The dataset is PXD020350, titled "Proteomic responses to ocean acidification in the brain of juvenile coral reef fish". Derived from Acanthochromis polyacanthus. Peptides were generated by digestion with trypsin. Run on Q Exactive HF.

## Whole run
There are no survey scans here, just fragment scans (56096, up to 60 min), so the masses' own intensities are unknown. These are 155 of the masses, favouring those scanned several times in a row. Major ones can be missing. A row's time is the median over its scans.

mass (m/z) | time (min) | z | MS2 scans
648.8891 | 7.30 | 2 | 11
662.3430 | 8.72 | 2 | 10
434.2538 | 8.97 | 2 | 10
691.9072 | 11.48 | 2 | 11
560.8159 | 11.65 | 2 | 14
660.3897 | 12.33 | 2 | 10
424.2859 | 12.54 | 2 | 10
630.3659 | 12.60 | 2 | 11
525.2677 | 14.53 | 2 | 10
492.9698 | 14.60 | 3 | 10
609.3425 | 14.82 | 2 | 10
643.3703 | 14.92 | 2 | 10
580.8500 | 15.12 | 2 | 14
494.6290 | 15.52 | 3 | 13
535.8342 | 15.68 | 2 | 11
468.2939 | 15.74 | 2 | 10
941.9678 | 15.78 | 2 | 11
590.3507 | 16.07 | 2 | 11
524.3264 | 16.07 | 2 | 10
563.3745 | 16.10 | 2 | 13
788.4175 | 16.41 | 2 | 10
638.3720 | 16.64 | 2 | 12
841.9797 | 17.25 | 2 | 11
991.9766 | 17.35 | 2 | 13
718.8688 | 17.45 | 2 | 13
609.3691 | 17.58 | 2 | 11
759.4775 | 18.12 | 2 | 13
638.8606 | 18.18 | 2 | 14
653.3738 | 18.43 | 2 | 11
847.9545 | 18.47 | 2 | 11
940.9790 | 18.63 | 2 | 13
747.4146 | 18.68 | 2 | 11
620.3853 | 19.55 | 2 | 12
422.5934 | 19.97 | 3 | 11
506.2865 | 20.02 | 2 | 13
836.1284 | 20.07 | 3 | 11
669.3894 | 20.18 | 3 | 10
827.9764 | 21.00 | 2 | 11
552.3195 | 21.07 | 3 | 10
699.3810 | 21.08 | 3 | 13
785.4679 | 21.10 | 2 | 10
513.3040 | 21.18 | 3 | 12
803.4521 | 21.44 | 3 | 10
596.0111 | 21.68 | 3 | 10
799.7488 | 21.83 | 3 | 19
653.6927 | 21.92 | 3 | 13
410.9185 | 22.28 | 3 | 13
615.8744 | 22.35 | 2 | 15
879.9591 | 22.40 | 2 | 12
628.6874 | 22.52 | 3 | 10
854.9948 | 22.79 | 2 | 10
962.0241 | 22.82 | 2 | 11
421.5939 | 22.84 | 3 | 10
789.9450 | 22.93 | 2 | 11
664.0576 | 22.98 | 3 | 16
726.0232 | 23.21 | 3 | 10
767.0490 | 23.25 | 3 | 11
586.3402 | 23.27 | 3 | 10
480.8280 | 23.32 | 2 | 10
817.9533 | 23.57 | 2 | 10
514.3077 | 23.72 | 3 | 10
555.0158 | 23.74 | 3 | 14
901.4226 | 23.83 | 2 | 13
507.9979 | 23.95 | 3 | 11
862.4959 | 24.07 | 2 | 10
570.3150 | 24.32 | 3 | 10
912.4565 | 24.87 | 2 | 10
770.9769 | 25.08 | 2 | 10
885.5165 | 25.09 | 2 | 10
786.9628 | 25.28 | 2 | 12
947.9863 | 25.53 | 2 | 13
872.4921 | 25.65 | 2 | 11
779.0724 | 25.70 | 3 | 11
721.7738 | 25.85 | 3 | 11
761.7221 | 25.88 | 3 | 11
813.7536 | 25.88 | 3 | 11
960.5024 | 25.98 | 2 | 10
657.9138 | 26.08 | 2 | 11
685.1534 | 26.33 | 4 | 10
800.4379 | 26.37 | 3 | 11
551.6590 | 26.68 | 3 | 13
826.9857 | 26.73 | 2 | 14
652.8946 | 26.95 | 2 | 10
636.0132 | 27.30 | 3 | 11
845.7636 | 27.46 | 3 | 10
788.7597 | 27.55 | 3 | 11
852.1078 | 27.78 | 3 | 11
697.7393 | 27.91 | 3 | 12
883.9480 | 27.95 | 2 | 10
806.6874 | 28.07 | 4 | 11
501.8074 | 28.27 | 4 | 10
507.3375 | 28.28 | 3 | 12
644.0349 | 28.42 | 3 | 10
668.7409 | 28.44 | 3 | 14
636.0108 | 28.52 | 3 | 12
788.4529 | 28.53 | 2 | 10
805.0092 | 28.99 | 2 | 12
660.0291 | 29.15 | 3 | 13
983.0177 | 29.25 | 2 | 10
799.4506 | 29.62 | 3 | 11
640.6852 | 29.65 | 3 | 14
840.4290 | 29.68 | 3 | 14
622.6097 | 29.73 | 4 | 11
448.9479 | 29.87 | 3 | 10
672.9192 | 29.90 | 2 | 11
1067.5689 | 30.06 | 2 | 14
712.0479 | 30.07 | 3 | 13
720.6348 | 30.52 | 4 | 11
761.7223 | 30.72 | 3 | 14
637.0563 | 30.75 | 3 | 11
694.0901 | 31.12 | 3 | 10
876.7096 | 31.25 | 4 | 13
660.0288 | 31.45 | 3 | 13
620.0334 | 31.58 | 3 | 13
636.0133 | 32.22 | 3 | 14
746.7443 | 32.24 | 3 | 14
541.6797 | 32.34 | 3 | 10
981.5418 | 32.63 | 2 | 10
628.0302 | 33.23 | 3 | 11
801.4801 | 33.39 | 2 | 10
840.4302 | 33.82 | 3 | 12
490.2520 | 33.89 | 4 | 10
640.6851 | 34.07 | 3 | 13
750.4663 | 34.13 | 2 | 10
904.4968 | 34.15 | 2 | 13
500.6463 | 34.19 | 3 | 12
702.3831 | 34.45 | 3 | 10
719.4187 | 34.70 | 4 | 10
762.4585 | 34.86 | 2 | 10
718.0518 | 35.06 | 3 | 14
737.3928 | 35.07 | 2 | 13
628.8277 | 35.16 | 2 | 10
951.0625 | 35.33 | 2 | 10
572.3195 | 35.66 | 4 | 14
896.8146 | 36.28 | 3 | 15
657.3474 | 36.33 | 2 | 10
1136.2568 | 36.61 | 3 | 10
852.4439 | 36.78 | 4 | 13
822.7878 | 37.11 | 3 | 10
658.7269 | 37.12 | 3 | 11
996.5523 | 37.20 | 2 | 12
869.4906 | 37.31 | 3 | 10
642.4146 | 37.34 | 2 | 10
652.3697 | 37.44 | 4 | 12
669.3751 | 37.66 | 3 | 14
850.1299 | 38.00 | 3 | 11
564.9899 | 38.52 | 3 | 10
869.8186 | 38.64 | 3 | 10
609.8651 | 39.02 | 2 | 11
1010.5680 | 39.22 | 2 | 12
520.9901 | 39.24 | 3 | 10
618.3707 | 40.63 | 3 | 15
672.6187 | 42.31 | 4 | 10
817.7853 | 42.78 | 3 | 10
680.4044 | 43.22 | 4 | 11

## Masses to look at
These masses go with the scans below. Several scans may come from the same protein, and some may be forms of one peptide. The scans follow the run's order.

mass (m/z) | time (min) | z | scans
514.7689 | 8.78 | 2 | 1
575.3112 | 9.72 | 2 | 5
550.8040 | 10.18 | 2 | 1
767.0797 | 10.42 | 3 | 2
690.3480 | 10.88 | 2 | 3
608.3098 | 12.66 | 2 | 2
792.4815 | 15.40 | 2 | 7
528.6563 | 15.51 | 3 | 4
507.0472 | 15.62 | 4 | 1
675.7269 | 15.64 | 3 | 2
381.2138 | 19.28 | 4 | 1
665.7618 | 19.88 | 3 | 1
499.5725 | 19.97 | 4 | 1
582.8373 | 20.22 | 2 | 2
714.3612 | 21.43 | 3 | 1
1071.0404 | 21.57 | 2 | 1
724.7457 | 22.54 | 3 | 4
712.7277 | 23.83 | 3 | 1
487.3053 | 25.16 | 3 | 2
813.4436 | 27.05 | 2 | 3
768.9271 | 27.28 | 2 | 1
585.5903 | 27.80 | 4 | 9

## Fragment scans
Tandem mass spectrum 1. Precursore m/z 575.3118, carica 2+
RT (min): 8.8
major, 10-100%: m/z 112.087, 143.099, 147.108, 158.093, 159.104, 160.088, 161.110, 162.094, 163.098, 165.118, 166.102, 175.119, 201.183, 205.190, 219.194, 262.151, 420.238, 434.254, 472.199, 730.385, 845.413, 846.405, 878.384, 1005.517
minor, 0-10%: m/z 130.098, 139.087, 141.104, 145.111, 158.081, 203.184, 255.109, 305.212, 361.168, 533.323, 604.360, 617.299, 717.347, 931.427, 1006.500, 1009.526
What it could be:
#1 [iTRAQ8plex]-DIANQER (0.99)
Protein: Rho guanine nucleotide exchange factor (GEF) 2a (A0A3Q1GK69)
Annotated peaks:
mz,ion
175.119,y1
420.238,b1
730.385,y6
158.093,y1-NH3
112.087,Imm-R-NH3
617.299,y5
533.323,b2
305.212,cleaved tag
604.360,b3

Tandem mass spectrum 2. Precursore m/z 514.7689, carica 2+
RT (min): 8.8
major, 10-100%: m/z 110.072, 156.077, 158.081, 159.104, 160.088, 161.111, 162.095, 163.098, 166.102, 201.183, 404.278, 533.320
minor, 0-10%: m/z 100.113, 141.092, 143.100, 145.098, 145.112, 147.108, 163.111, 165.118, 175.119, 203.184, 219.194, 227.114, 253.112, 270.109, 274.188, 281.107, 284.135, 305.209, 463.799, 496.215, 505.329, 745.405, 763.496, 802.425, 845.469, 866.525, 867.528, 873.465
What it could be:
#1 [iTRAQ8plex]-VEPDGAH (0.99)
Protein: Heme-binding protein 1 (A0A3Q1EBX9)
Annotated peaks:
mz,ion
156.077,y1
110.072,Imm-H
533.320,b2
404.278,b1
284.135,y3
496.215,y5
802.425,b5
873.465,b6
227.114,y2
845.469,a6
745.405,b4
505.329,a2
270.109,int PDG

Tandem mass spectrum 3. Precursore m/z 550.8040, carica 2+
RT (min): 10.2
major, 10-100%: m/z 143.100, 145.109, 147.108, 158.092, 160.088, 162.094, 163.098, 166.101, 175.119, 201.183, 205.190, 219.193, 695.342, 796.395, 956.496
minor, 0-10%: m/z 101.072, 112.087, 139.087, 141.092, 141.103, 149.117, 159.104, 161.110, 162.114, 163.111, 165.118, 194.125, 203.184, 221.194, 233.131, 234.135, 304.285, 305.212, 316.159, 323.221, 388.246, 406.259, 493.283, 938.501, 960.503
What it could be:
#1 [iTRAQ8plex]-TSFQTGR (0.90)
Protein: Aldehyde dehydrogenase (A0A3Q1EIU8)
Annotated peaks:
mz,ion
175.119,y1
158.092,y1-NH3
695.342,y6
112.087,Imm-R-NH3
305.212,cleaved tag
101.072,Imm-Q
316.159,y3-NH3
493.283,b2
406.259,b1

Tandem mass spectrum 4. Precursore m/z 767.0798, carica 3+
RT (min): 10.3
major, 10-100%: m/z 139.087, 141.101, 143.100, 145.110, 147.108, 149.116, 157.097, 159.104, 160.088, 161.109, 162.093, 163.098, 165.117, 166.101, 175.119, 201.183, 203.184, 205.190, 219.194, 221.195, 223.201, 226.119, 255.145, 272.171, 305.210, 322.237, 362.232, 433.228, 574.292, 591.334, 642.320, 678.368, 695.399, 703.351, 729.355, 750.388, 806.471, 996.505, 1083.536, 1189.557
What it could be:
#1 [iTRAQ8plex]-GTQSK[iTRAQ8plex]PSSSQPGNYPR (0.90)
Protein: Prion protein b (A0A3Q1I2H7)
Annotated peaks:
mz,ion
1189.557,y11
703.351,y6
175.119,y1
305.210,cleaved tag
362.232,b1
272.171,y2
591.334,b3
255.145,y2-NH3
678.368,b4

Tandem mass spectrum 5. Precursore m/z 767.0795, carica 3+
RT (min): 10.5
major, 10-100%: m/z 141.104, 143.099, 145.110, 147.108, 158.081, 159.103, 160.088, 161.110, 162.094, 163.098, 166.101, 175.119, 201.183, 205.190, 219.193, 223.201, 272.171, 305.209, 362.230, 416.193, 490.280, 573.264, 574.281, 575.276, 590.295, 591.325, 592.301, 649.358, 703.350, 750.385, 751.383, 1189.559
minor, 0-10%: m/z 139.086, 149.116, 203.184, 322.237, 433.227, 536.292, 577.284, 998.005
The same precursor as scan 4 and at about the same time. Shared peaks include scan 4's b1, y1, y2, y6 and y11.
What it could be:
#1 [iTRAQ8plex]-GTQSK[iTRAQ8plex]PSSSQPGNYPR (0.90)
Protein: Prion protein b (A0A3Q1I2H7)
Annotated peaks:
mz,ion
1189.559,y11
703.350,y6
272.171,y2
362.230,b1
175.119,y1

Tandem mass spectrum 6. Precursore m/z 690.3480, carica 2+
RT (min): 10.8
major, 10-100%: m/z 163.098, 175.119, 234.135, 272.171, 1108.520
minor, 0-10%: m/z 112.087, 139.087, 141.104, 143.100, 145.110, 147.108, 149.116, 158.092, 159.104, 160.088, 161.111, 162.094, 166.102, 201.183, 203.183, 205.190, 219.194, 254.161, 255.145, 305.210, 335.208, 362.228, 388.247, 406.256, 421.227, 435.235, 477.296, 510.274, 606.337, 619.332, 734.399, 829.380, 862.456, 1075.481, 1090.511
What it could be:
#1 [iTRAQ8plex]-TAEQQMDPR (0.99)
Protein: Prion protein b (A0A3Q1I2H7)
Annotated peaks:
mz,ion
272.171,y2
175.119,y1
1108.520,b7
255.145,y2-NH3
606.337,b3
406.256,b1
254.161,y2-H2O
477.296,b2
734.399,b4
862.456,b5
305.210,cleaved tag
112.087,Imm-R-NH3
1090.511,b7-H2O
158.092,y1-NH3

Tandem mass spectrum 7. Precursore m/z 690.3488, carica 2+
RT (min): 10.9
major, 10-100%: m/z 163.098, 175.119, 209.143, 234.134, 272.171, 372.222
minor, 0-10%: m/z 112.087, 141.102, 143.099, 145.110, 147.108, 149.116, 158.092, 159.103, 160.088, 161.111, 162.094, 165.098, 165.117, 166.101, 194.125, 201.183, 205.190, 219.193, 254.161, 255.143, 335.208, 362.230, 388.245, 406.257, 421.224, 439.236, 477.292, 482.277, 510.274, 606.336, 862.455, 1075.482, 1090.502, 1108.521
The same precursor as scan 6 and at about the same time. Recurring here: scan 6's b1, b2, b3, b5, b7, y1 and y2.
What it could be:
#1 [iTRAQ8plex]-TAEQQMDPR (0.99)
Protein: Prion protein b (A0A3Q1I2H7)
Annotated peaks:
mz,ion
272.171,y2
175.119,y1
1108.521,b7
255.143,y2-NH3
406.257,b1
606.336,b3
477.292,b2
862.455,b5
254.161,y2-H2O
158.092,y1-NH3
1090.502,b7-H2O
112.087,Imm-R-NH3

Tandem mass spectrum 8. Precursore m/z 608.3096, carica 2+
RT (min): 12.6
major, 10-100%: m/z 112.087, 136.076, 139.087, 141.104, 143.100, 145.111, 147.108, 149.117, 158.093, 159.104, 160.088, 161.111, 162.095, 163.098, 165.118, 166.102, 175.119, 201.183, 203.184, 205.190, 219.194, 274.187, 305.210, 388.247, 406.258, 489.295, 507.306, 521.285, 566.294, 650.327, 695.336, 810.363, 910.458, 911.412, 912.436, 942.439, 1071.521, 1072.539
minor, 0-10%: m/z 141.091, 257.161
What it could be:
#1 [iTRAQ8plex]-TDEYEVR (0.99)
Protein: Heme-binding protein 1 (A0A3Q1EBX9)
Annotated peaks:
mz,ion
175.119,y1
274.187,y2
695.336,y5
521.285,b2
158.093,y1-NH3
406.258,b1
305.210,cleaved tag
650.327,b3
942.439,b5
136.076,Imm-Y
810.363,y6
112.087,Imm-R-NH3
566.294,y4
257.161,y2-NH3

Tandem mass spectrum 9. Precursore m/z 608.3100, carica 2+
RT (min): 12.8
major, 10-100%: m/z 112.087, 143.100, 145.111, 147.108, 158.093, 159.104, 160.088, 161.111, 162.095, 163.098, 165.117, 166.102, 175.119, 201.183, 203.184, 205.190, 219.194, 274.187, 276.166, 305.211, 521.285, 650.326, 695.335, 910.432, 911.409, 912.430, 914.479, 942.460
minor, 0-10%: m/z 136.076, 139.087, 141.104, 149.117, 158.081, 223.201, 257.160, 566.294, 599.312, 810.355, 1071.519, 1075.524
Same precursor as scan 8 and at about the same time. The peaks in common include that scan's b2, b3, y1, y2, y4, y5 and y6.
What it could be:
#1 [iTRAQ8plex]-TDEYEVR (0.99)
Protein: Heme-binding protein 1 (A0A3Q1EBX9)
Annotated peaks:
mz,ion
175.119,y1
274.187,y2
695.335,y5
158.093,y1-NH3
521.285,b2
112.087,Imm-R-NH3
650.326,b3
305.211,cleaved tag
257.160,y2-NH3
136.076,Imm-Y
566.294,y4
810.355,y6
599.312,precursor-H2O++

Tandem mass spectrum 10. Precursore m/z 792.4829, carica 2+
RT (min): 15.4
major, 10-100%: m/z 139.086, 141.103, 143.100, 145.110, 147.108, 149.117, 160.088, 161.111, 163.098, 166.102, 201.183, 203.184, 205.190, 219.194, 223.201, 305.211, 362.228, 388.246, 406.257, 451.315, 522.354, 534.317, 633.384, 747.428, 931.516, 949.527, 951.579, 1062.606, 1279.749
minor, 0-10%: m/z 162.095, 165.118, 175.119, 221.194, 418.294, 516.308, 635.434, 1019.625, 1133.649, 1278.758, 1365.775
What it could be:
#1 [iTRAQ8plex]-TQVNTTIAK[iTRAQ8plex] (0.99)
Protein: Reticulon (A0A3Q1F034)
Annotated peaks:
mz,ion
451.315,y1
534.317,b2
522.354,y2
633.384,b3
305.211,cleaved tag
406.257,b1
747.428,b4
931.516,b6-H2O
951.579,y6
949.527,b6
1062.606,b7
1133.649,b8
516.308,b2-H2O
635.434,y3

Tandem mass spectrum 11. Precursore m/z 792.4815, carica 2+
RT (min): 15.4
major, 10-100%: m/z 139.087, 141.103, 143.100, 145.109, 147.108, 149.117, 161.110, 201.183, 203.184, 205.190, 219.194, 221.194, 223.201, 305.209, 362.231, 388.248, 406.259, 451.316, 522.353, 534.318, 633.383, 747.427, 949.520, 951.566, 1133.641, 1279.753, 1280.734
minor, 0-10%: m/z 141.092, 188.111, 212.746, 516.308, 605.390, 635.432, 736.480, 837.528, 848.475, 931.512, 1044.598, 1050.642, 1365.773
The same precursor as scan 10 and at about the same time. Recurring here: scan 10's b3, b4, b6, b8, y1, y2, y3 and y6.
What it could be:
#1 [iTRAQ8plex]-TQVNTTIAK[iTRAQ8plex] (0.99)
Protein: Reticulon (A0A3Q1F034)
Annotated peaks:
mz,ion
451.316,y1
522.353,y2
534.318,b2
406.259,b1
305.209,cleaved tag
633.383,b3
747.427,b4
1133.641,b8
949.520,b6
951.566,y6
931.512,b6-H2O
635.432,y3
605.390,a3
848.475,b5
516.308,b2-H2O
1044.598,b7-H2O
736.480,y4
837.528,y5
1050.642,y7

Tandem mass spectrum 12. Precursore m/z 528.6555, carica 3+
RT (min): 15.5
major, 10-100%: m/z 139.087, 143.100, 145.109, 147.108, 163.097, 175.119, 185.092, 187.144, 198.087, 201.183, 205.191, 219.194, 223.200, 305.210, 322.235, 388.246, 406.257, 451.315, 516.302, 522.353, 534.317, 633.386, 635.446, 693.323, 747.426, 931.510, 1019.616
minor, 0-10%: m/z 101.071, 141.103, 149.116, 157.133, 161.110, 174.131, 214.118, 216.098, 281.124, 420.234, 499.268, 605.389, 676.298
Same neutral mass as scan 11, in a different charge state and at about the same time. The peaks in common include that scan's b1, b2, b3, b4, y1, y2 and y3.
What it could be:
#1 [iTRAQ8plex]-TQVNTTIAK[iTRAQ8plex] (0.99)
Protein: Reticulon (A0A3Q1F034)
Annotated peaks:
mz,ion
522.353,y2
534.317,b2
451.315,y1
633.386,b3
747.426,b4
635.446,y3
406.257,b1
931.510,b6-H2O
305.210,cleaved tag
516.302,b2-H2O
198.087,int NT-H2O
101.071,Imm-Q
216.098,int NT
214.118,int VN
605.389,a3

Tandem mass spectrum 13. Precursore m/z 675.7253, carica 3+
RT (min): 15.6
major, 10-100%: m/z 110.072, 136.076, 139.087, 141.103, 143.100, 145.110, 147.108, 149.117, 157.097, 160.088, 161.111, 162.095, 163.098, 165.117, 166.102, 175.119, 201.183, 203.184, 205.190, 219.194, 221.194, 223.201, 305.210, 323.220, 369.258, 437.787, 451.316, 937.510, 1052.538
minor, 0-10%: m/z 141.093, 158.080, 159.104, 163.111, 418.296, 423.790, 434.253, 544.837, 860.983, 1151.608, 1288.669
What it could be:
#1 [iTRAQ8plex]-K[iTRAQ8plex]HVDASLTYINR (0.90)
Protein: Reticulon (A0A3Q1F034)
Annotated peaks:
mz,ion
110.072,Imm-H
305.210,cleaved tag
175.119,y1
1052.538,y9
369.258,b1++
437.787,b2++
937.510,y8
136.076,Imm-Y
544.837,b4++
1151.608,y10
1288.669,y11

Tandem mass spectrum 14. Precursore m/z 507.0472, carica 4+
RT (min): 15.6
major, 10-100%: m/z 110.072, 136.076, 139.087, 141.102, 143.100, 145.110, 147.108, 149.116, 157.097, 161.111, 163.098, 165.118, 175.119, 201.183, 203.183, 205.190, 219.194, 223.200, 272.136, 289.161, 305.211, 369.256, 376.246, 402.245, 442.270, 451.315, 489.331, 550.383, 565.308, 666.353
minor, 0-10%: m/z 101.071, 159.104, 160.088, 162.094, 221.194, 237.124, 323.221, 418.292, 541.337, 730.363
What it could be:
#1 [iTRAQ8plex]-K[iTRAQ8plex]HVDASLTYINR (0.99)
Protein: Reticulon (A0A3Q1F034)
Annotated peaks:
mz,ion
110.072,Imm-H
175.119,y1
136.076,Imm-Y
402.245,y3
666.353,y5
565.308,y4
305.211,cleaved tag
272.136,y2-NH3
289.161,y2
369.256,b1++

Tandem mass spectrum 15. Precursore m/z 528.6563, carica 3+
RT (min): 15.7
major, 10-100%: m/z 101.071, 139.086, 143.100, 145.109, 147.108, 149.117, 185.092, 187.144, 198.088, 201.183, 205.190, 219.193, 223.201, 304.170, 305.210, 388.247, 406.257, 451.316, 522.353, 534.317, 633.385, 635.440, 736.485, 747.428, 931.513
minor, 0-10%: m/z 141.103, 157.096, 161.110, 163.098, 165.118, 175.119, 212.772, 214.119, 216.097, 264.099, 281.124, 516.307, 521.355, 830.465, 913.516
Same neutral mass as scan 11, at another charge and at about the same time. Recurring here: scan 11's b1, b2, b3, b4, y1, y2, y3 and y4.
What it could be:
#1 [iTRAQ8plex]-TQVNTTIAK[iTRAQ8plex] (0.99)
Protein: Reticulon (A0A3Q1F034)
Annotated peaks:
mz,ion
522.353,y2
534.317,b2
451.316,y1
633.385,b3
635.440,y3
747.428,b4
406.257,b1
931.513,b6-H2O
198.088,int NT-H2O
305.210,cleaved tag
101.071,Imm-Q
736.485,y4
214.119,int VN
516.307,b2-H2O
830.465,b5-H2O
216.097,int NT

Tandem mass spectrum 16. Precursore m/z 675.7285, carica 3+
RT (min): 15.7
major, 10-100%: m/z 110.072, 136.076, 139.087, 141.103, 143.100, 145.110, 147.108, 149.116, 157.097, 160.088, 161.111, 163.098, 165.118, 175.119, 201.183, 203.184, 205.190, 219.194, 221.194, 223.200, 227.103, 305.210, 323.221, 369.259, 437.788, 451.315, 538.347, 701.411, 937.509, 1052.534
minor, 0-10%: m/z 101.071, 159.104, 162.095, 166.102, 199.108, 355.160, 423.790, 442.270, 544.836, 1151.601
Same precursor as scan 13 and at about the same time. Recurring here: that scan's b1++, b2++, b4++, y1, y8, y9 and y10.
What it could be:
#1 [iTRAQ8plex]-K[iTRAQ8plex]HVDASLTYINR (0.90)
Protein: Reticulon (A0A3Q1F034)
Annotated peaks:
mz,ion
110.072,Imm-H
136.076,Imm-Y
305.210,cleaved tag
175.119,y1
937.509,y8
1052.534,y9
437.788,b2++
369.259,b1++
544.836,b4++
1151.601,y10

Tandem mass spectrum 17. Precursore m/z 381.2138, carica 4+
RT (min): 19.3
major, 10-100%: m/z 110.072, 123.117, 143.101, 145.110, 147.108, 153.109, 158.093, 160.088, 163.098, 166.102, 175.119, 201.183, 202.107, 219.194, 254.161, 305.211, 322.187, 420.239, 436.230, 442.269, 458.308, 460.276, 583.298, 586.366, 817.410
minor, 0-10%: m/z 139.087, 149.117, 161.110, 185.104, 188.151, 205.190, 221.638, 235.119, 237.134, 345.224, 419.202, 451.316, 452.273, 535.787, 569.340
What it could be:
#1 [iTRAQ8plex]-FPRPHFNFR (0.99)
Protein: Prion protein b (A0A3Q1I2H7)
Annotated peaks:
mz,ion
110.072,Imm-H
175.119,y1
436.230,y3
817.410,y6
305.211,cleaved tag
583.298,y4
322.187,y2
158.093,y1-NH3
535.787,y8++
419.202,y3-NH3

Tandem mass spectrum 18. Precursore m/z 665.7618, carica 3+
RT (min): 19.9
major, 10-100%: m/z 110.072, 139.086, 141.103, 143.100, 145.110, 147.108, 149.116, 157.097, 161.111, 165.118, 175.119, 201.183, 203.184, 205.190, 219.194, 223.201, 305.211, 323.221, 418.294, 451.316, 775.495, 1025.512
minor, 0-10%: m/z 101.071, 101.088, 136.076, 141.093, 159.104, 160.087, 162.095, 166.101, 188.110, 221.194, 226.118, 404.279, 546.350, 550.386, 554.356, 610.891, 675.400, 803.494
What it could be:
#1 [iTRAQ8plex]-LQEK[iTRAQ8plex]LPGAVK[iTRAQ8plex] (0.99)
Protein: Reticulon (A0A3Q1F034)
Annotated peaks:
mz,ion
451.316,y1
775.495,y5
418.294,b1
305.211,cleaved tag
675.400,b3
546.350,b2
550.386,y2
610.891,b5++
554.356,b4++
101.071,Imm-Q

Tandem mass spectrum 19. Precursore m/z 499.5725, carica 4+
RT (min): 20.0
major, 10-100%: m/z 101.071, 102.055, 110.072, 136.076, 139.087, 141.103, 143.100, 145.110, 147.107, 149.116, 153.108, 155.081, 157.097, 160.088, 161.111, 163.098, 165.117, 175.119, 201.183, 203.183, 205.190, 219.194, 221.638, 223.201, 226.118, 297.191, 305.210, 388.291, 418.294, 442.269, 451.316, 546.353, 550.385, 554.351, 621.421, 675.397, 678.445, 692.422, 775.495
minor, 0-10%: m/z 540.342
Same neutral mass as scan 18, at another charge and at about the same time. Recurring here: scan 18's b1, b2, b3, b4++, y1, y2 and y5.
What it could be:
#1 [iTRAQ8plex]-LQEK[iTRAQ8plex]LPGAVK[iTRAQ8plex] (0.99)
Protein: Reticulon (A0A3Q1F034)
Annotated peaks:
mz,ion
451.316,y1
305.210,cleaved tag
418.294,b1
226.118,int PGA
775.495,y5
554.351,b4++
546.353,b2
678.445,y4
102.055,Imm-E
101.071,Imm-Q
550.385,y2
675.397,b3
621.421,y3

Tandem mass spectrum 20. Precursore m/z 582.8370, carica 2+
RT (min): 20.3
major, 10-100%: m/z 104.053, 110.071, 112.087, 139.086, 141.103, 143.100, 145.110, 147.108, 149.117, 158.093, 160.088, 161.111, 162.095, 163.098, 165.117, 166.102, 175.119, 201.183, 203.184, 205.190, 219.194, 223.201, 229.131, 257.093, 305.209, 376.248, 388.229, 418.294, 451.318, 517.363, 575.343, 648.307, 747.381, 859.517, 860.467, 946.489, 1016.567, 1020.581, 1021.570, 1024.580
What it could be:
#1 [iTRAQ8plex]-LVMEAAAR (0.98)
Protein: Aldehyde dehydrogenase (A0A3Q1EIU8)
Annotated peaks:
mz,ion
175.119,y1
418.294,b1
747.381,y7
388.229,y4
305.209,cleaved tag
648.307,y6
158.093,y1-NH3
517.363,b2
112.087,Imm-R-NH3
229.131,y2-NH3
104.053,Imm-M

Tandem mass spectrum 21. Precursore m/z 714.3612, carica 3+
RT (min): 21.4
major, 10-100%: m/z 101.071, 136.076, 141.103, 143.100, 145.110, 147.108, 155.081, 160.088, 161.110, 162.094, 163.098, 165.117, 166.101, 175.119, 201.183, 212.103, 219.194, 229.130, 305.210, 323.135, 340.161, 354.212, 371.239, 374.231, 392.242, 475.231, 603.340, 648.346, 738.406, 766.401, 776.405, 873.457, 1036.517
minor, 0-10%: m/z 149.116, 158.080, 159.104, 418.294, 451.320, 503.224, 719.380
What it could be:
#1 [iTRAQ8plex]-SPGGYPNQYPGAGGYPVR (0.99)
Protein: Prion protein b (A0A3Q1I2H7)
Annotated peaks:
mz,ion
873.457,y9
136.076,Imm-Y
766.401,b5
392.242,b1
340.161,int PNQ
175.119,y1
212.103,int PN
776.405,y8
603.340,b4
738.406,a5
305.210,cleaved tag
648.346,y6
155.081,int PG
371.239,y3
354.212,y3-NH3
101.071,Imm-Q
1036.517,y10
503.224,int YPNQ
719.380,y7

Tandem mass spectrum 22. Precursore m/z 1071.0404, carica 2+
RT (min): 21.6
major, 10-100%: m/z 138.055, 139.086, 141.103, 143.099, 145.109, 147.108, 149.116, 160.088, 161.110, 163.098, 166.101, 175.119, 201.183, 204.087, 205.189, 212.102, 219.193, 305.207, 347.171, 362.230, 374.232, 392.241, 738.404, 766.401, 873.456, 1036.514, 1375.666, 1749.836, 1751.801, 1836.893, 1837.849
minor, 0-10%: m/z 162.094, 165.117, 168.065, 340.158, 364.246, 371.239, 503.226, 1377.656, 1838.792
Same neutral mass as scan 21, at another charge and at about the same time. The peaks in common include scan 21's b1, b5, y1, y3, y9 and y10.
What it could be:
#1 [iTRAQ8plex]-SPGGYPNQYPGAGGYPVR (0.90)
Protein: Prion protein b (A0A3Q1I2H7)
Annotated peaks:
mz,ion
392.241,b1
873.456,y9
1749.836,y17
1375.666,y13
175.119,y1
766.401,b5
738.404,a5
1036.514,y10
212.102,int PGG
371.239,y3
364.246,a1
340.158,int PNQ
503.226,int YPNQ

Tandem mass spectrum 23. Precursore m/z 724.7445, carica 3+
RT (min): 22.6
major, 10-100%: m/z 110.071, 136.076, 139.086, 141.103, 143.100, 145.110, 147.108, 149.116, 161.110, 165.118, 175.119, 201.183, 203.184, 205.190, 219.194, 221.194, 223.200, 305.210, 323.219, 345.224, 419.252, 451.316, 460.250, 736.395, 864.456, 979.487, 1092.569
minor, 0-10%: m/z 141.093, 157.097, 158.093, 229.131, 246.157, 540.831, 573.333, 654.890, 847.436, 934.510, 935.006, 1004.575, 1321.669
What it could be:
#1 [iTRAQ8plex]-NK[iTRAQ8plex]TQIDQYIDVAR (0.99)
Protein: Reticulon (A0A3Q1F034)
Annotated peaks:
mz,ion
345.224,y3
175.119,y1
864.456,y7
419.252,b1
979.487,y8
305.210,cleaved tag
136.076,Imm-Y
1092.569,y9
460.250,y4
736.395,y6
540.831,b4++
847.436,y7-NH3
573.333,y5
158.093,y1-NH3
654.890,b6++
246.157,y2
229.131,y2-NH3
1321.669,y11

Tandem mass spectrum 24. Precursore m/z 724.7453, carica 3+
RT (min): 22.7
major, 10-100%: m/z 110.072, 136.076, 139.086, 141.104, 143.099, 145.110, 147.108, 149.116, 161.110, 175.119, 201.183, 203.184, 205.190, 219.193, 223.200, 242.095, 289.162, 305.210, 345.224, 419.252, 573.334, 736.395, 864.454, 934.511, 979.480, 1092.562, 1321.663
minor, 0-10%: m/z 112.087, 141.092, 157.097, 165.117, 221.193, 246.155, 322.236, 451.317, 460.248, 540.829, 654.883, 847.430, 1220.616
Same precursor as scan 23 and at about the same time. Recurring here: that scan's y3, y4, y5, y6, y7, y8, y9 and y11.
What it could be:
#1 [iTRAQ8plex]-NK[iTRAQ8plex]TQIDQYIDVAR (0.99)
Protein: Reticulon (A0A3Q1F034)
Annotated peaks:
mz,ion
345.224,y3
175.119,y1
864.454,y7
419.252,b1
979.480,y8
305.210,cleaved tag
1092.562,y9
573.334,y5
136.076,Imm-Y
1321.663,y11
736.395,y6
460.248,y4
246.155,y2
1220.616,y10
847.430,y7-NH3
540.829,b4++
112.087,Imm-R-NH3
654.883,b6++

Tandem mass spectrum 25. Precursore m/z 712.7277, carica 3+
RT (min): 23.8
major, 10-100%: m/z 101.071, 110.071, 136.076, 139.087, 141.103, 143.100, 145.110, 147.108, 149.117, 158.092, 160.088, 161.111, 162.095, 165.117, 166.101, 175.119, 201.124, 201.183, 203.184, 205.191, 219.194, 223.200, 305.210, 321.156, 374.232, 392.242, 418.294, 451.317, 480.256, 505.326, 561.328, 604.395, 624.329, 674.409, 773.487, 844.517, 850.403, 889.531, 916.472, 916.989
What it could be:
#1 [iTRAQ8plex]-SLVLGDIQRPGSEAAYR (0.90)
Protein: Contactin-associated protein-like 4 (A0A3Q1FBU1)
Annotated peaks:
mz,ion
175.119,y1
850.403,y8
136.076,Imm-Y
305.210,cleaved tag
889.531,b6
392.242,b1
604.395,b3
480.256,y4
624.329,y11++
505.326,b2
321.156,y2-NH3
158.092,y1-NH3
101.071,Imm-Q

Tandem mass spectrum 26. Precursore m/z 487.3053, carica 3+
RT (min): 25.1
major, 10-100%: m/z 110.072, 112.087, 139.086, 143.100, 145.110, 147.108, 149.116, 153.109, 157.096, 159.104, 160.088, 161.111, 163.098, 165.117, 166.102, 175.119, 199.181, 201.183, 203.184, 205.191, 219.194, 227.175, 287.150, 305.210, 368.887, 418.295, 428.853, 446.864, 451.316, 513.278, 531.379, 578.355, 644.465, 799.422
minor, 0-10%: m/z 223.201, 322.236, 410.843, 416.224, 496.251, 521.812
What it could be:
#1 [iTRAQ8plex]-ILLFRPGPSR (0.99)
Protein: Glucosamine-6-phosphate isomerase (A0A3Q1GBA9)
Annotated peaks:
mz,ion
513.278,y5
418.295,b1
175.119,y1
531.379,b2
305.210,cleaved tag
112.087,Imm-R-NH3
644.465,b3
799.422,y7-NH3
521.812,y9++
496.251,y5-NH3
416.224,y4

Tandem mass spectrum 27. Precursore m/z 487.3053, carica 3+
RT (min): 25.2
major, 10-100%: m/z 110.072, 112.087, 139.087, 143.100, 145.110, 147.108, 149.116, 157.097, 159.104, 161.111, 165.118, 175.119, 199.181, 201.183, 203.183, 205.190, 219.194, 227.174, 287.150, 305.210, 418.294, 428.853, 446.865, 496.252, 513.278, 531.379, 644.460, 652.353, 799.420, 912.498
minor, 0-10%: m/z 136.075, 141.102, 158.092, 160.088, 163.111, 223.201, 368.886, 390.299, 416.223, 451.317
Same precursor as scan 26 and at about the same time. The peaks in common include that scan's b1, b2, b3, y1, y4 and y5.
What it could be:
#1 [iTRAQ8plex]-ILLFRPGPSR (0.99)
Protein: Glucosamine-6-phosphate isomerase (A0A3Q1GBA9)
Annotated peaks:
mz,ion
513.278,y5
418.294,b1
175.119,y1
531.379,b2
112.087,Imm-R-NH3
644.460,b3
799.420,y7-NH3
305.210,cleaved tag
912.498,y8-NH3
199.181,int LL-CO
227.174,int LL
652.353,y6-NH3
496.252,y5-NH3
390.299,a1
416.223,y4
158.092,y1-NH3

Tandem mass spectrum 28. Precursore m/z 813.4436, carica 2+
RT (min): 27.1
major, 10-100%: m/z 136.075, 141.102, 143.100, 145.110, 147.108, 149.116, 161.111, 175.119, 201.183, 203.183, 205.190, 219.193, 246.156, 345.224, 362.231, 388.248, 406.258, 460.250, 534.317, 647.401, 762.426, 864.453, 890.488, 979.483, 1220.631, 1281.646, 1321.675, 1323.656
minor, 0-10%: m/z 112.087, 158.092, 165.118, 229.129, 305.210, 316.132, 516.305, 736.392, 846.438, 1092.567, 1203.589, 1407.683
Compared with scan 23, this peptide measures about 546.34 Da lighter. Shared peaks include scan 23's y1, y2, y3, y4, y6, y7, y8 and y9.
What it could be:
#1 [iTRAQ8plex]-TQIDQYIDVAR (0.99)
Protein: Reticulon (A0A3Q1F034)
Annotated peaks:
mz,ion
345.224,y3
175.119,y1
864.453,y7
979.483,y8
534.317,b2
406.258,b1
762.426,b4
1220.631,y10
136.075,Imm-Y
647.401,b3
246.156,y2
890.488,b5
460.250,y4
1281.646,b8
1092.567,y9
1203.589,y10-NH3
112.087,Imm-R-NH3
846.438,y7-H2O
736.392,y6
229.129,y2-NH3
305.210,cleaved tag
158.092,y1-NH3
516.305,b2-H2O

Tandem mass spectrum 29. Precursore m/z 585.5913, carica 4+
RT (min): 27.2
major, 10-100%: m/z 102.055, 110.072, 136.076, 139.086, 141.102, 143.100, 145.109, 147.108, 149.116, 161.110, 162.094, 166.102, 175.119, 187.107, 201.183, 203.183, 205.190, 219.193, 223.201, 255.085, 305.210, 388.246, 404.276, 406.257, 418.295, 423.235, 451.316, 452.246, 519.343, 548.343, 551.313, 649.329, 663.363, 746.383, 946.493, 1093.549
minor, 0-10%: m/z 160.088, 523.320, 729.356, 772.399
What it could be:
#1 [iTRAQ8plex]-TLIDK[iTRAQ8plex]DVSIPPETFR (0.99)
Protein: Reticulon (A0A3Q1F034)
Annotated peaks:
mz,ion
746.383,y6
649.329,y5
519.343,b2
175.119,y1
406.257,b1
305.210,cleaved tag
423.235,y3
663.363,int DK[iTRAQ8plex]D
946.493,y8
102.055,Imm-E
729.356,y6-NH3

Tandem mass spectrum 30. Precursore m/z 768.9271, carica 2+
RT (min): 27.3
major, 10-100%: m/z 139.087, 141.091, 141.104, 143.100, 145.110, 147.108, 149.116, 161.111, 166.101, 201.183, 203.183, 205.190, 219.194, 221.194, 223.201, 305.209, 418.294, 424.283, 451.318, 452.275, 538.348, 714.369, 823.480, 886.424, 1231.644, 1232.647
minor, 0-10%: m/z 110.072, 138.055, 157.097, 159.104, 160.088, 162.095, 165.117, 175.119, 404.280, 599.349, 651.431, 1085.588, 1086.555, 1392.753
What it could be:
#1 [iTRAQ8plex]-FFDGDLSK[iTRAQ8plex] (0.99)
Protein: Glucosamine-6-phosphate isomerase (A0A3Q1GBA9)
Annotated peaks:
mz,ion
452.275,b1
451.318,y1
714.369,b3
886.424,b5
424.283,a1
823.480,y5
538.348,y2
651.431,y3
1086.555,b7
1085.588,y7
599.349,b2

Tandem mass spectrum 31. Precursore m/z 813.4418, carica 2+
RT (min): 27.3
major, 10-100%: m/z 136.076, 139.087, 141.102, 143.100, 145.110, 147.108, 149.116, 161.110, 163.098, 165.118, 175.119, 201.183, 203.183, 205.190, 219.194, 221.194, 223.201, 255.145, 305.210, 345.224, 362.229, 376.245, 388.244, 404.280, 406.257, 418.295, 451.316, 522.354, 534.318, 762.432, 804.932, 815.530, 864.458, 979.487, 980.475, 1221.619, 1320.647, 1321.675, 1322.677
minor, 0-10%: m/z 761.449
Same precursor as scan 28 and at about the same time. The peaks in common include scan 28's b1, b2, b4, y1, y3, y7 and y8.
What it could be:
#1 [iTRAQ8plex]-TQIDQYIDVAR (0.99)
Protein: Reticulon (A0A3Q1F034)
Annotated peaks:
mz,ion
175.119,y1
345.224,y3
305.210,cleaved tag
136.076,Imm-Y
864.458,y7
762.432,b4
406.257,b1
534.318,b2
979.487,y8
804.932,precursor-NH3++

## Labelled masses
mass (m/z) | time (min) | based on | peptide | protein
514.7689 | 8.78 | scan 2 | [iTRAQ8plex]-VEPDGAH | Heme-binding protein 1 (A0A3Q1EBX9)
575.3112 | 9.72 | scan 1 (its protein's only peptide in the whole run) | [iTRAQ8plex]-DIANQER | Rho guanine nucleotide exchange factor (GEF) 2a (A0A3Q1GK69) (rests on one peptide)
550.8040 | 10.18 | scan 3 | [iTRAQ8plex]-TSFQTGR | Aldehyde dehydrogenase (A0A3Q1EIU8)
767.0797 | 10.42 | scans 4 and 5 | [iTRAQ8plex]-GTQSK[iTRAQ8plex]PSSSQPGNYPR | Prion protein b (A0A3Q1I2H7)
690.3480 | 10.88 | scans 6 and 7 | [iTRAQ8plex]-TAEQQMDPR | Prion protein b (A0A3Q1I2H7)
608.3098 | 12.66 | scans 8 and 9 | [iTRAQ8plex]-TDEYEVR | Heme-binding protein 1 (A0A3Q1EBX9)
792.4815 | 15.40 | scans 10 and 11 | [iTRAQ8plex]-TQVNTTIAK[iTRAQ8plex] | Reticulon (A0A3Q1F034)
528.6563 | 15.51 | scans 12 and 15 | [iTRAQ8plex]-TQVNTTIAK[iTRAQ8plex] | Reticulon (A0A3Q1F034)
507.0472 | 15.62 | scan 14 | [iTRAQ8plex]-K[iTRAQ8plex]HVDASLTYINR | Reticulon (A0A3Q1F034)
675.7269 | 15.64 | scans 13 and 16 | [iTRAQ8plex]-K[iTRAQ8plex]HVDASLTYINR | Reticulon (A0A3Q1F034)
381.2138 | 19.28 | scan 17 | [iTRAQ8plex]-FPRPHFNFR | Prion protein b (A0A3Q1I2H7)
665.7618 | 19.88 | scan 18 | [iTRAQ8plex]-LQEK[iTRAQ8plex]LPGAVK[iTRAQ8plex] | Reticulon (A0A3Q1F034)
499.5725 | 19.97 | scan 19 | [iTRAQ8plex]-LQEK[iTRAQ8plex]LPGAVK[iTRAQ8plex] | Reticulon (A0A3Q1F034)
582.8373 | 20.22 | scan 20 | [iTRAQ8plex]-LVMEAAAR | Aldehyde dehydrogenase (A0A3Q1EIU8)
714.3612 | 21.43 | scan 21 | [iTRAQ8plex]-SPGGYPNQYPGAGGYPVR | Prion protein b (A0A3Q1I2H7)
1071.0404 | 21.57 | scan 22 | [iTRAQ8plex]-SPGGYPNQYPGAGGYPVR | Prion protein b (A0A3Q1I2H7)
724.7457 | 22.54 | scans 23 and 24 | [iTRAQ8plex]-NK[iTRAQ8plex]TQIDQYIDVAR | Reticulon (A0A3Q1F034)
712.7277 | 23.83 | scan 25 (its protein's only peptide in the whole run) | [iTRAQ8plex]-SLVLGDIQRPGSEAAYR | Contactin-associated protein-like 4 (A0A3Q1FBU1) (rests on one peptide)
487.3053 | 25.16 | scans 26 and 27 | [iTRAQ8plex]-ILLFRPGPSR | Glucosamine-6-phosphate isomerase (A0A3Q1GBA9)
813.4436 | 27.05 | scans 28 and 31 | [iTRAQ8plex]-TQIDQYIDVAR | Reticulon (A0A3Q1F034)
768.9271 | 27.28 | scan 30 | [iTRAQ8plex]-FFDGDLSK[iTRAQ8plex] | Glucosamine-6-phosphate isomerase (A0A3Q1GBA9)
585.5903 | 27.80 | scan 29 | [iTRAQ8plex]-TLIDK[iTRAQ8plex]DVSIPPETFR | Reticulon (A0A3Q1F034)

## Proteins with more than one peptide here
- Scans 2, 8 and 9: 2 peptides of Heme-binding protein 1 (A0A3Q1EBX9). These scans cover residues 127-133 and 429-435 of its 435 residues.
- Scans 3 and 20: 2 peptides of Aldehyde dehydrogenase (A0A3Q1EIU8). These scans cover residues 13-19 and 195-202 of its 491 residues.
- Scans 4, 5, 6, 7, 17, 21 and 22: 4 peptides of Prion protein b (A0A3Q1I2H7). These scans cover residues 43-58, 194-211, 321-329 and 441-449 of its 476 residues.
- Scans 10, 11, 12, 13, 14, 15, 16, 18, 19, 23, 24, 28, 29 and 31: 6 peptides of Reticulon (A0A3Q1F034). These scans cover residues 822-848 and 905-936 of its 941 residues.
- Scans 26, 27 and 30: 2 peptides of Glucosamine-6-phosphate isomerase (A0A3Q1GBA9). These scans cover residues 24-33 and 173-180 of its 276 residues.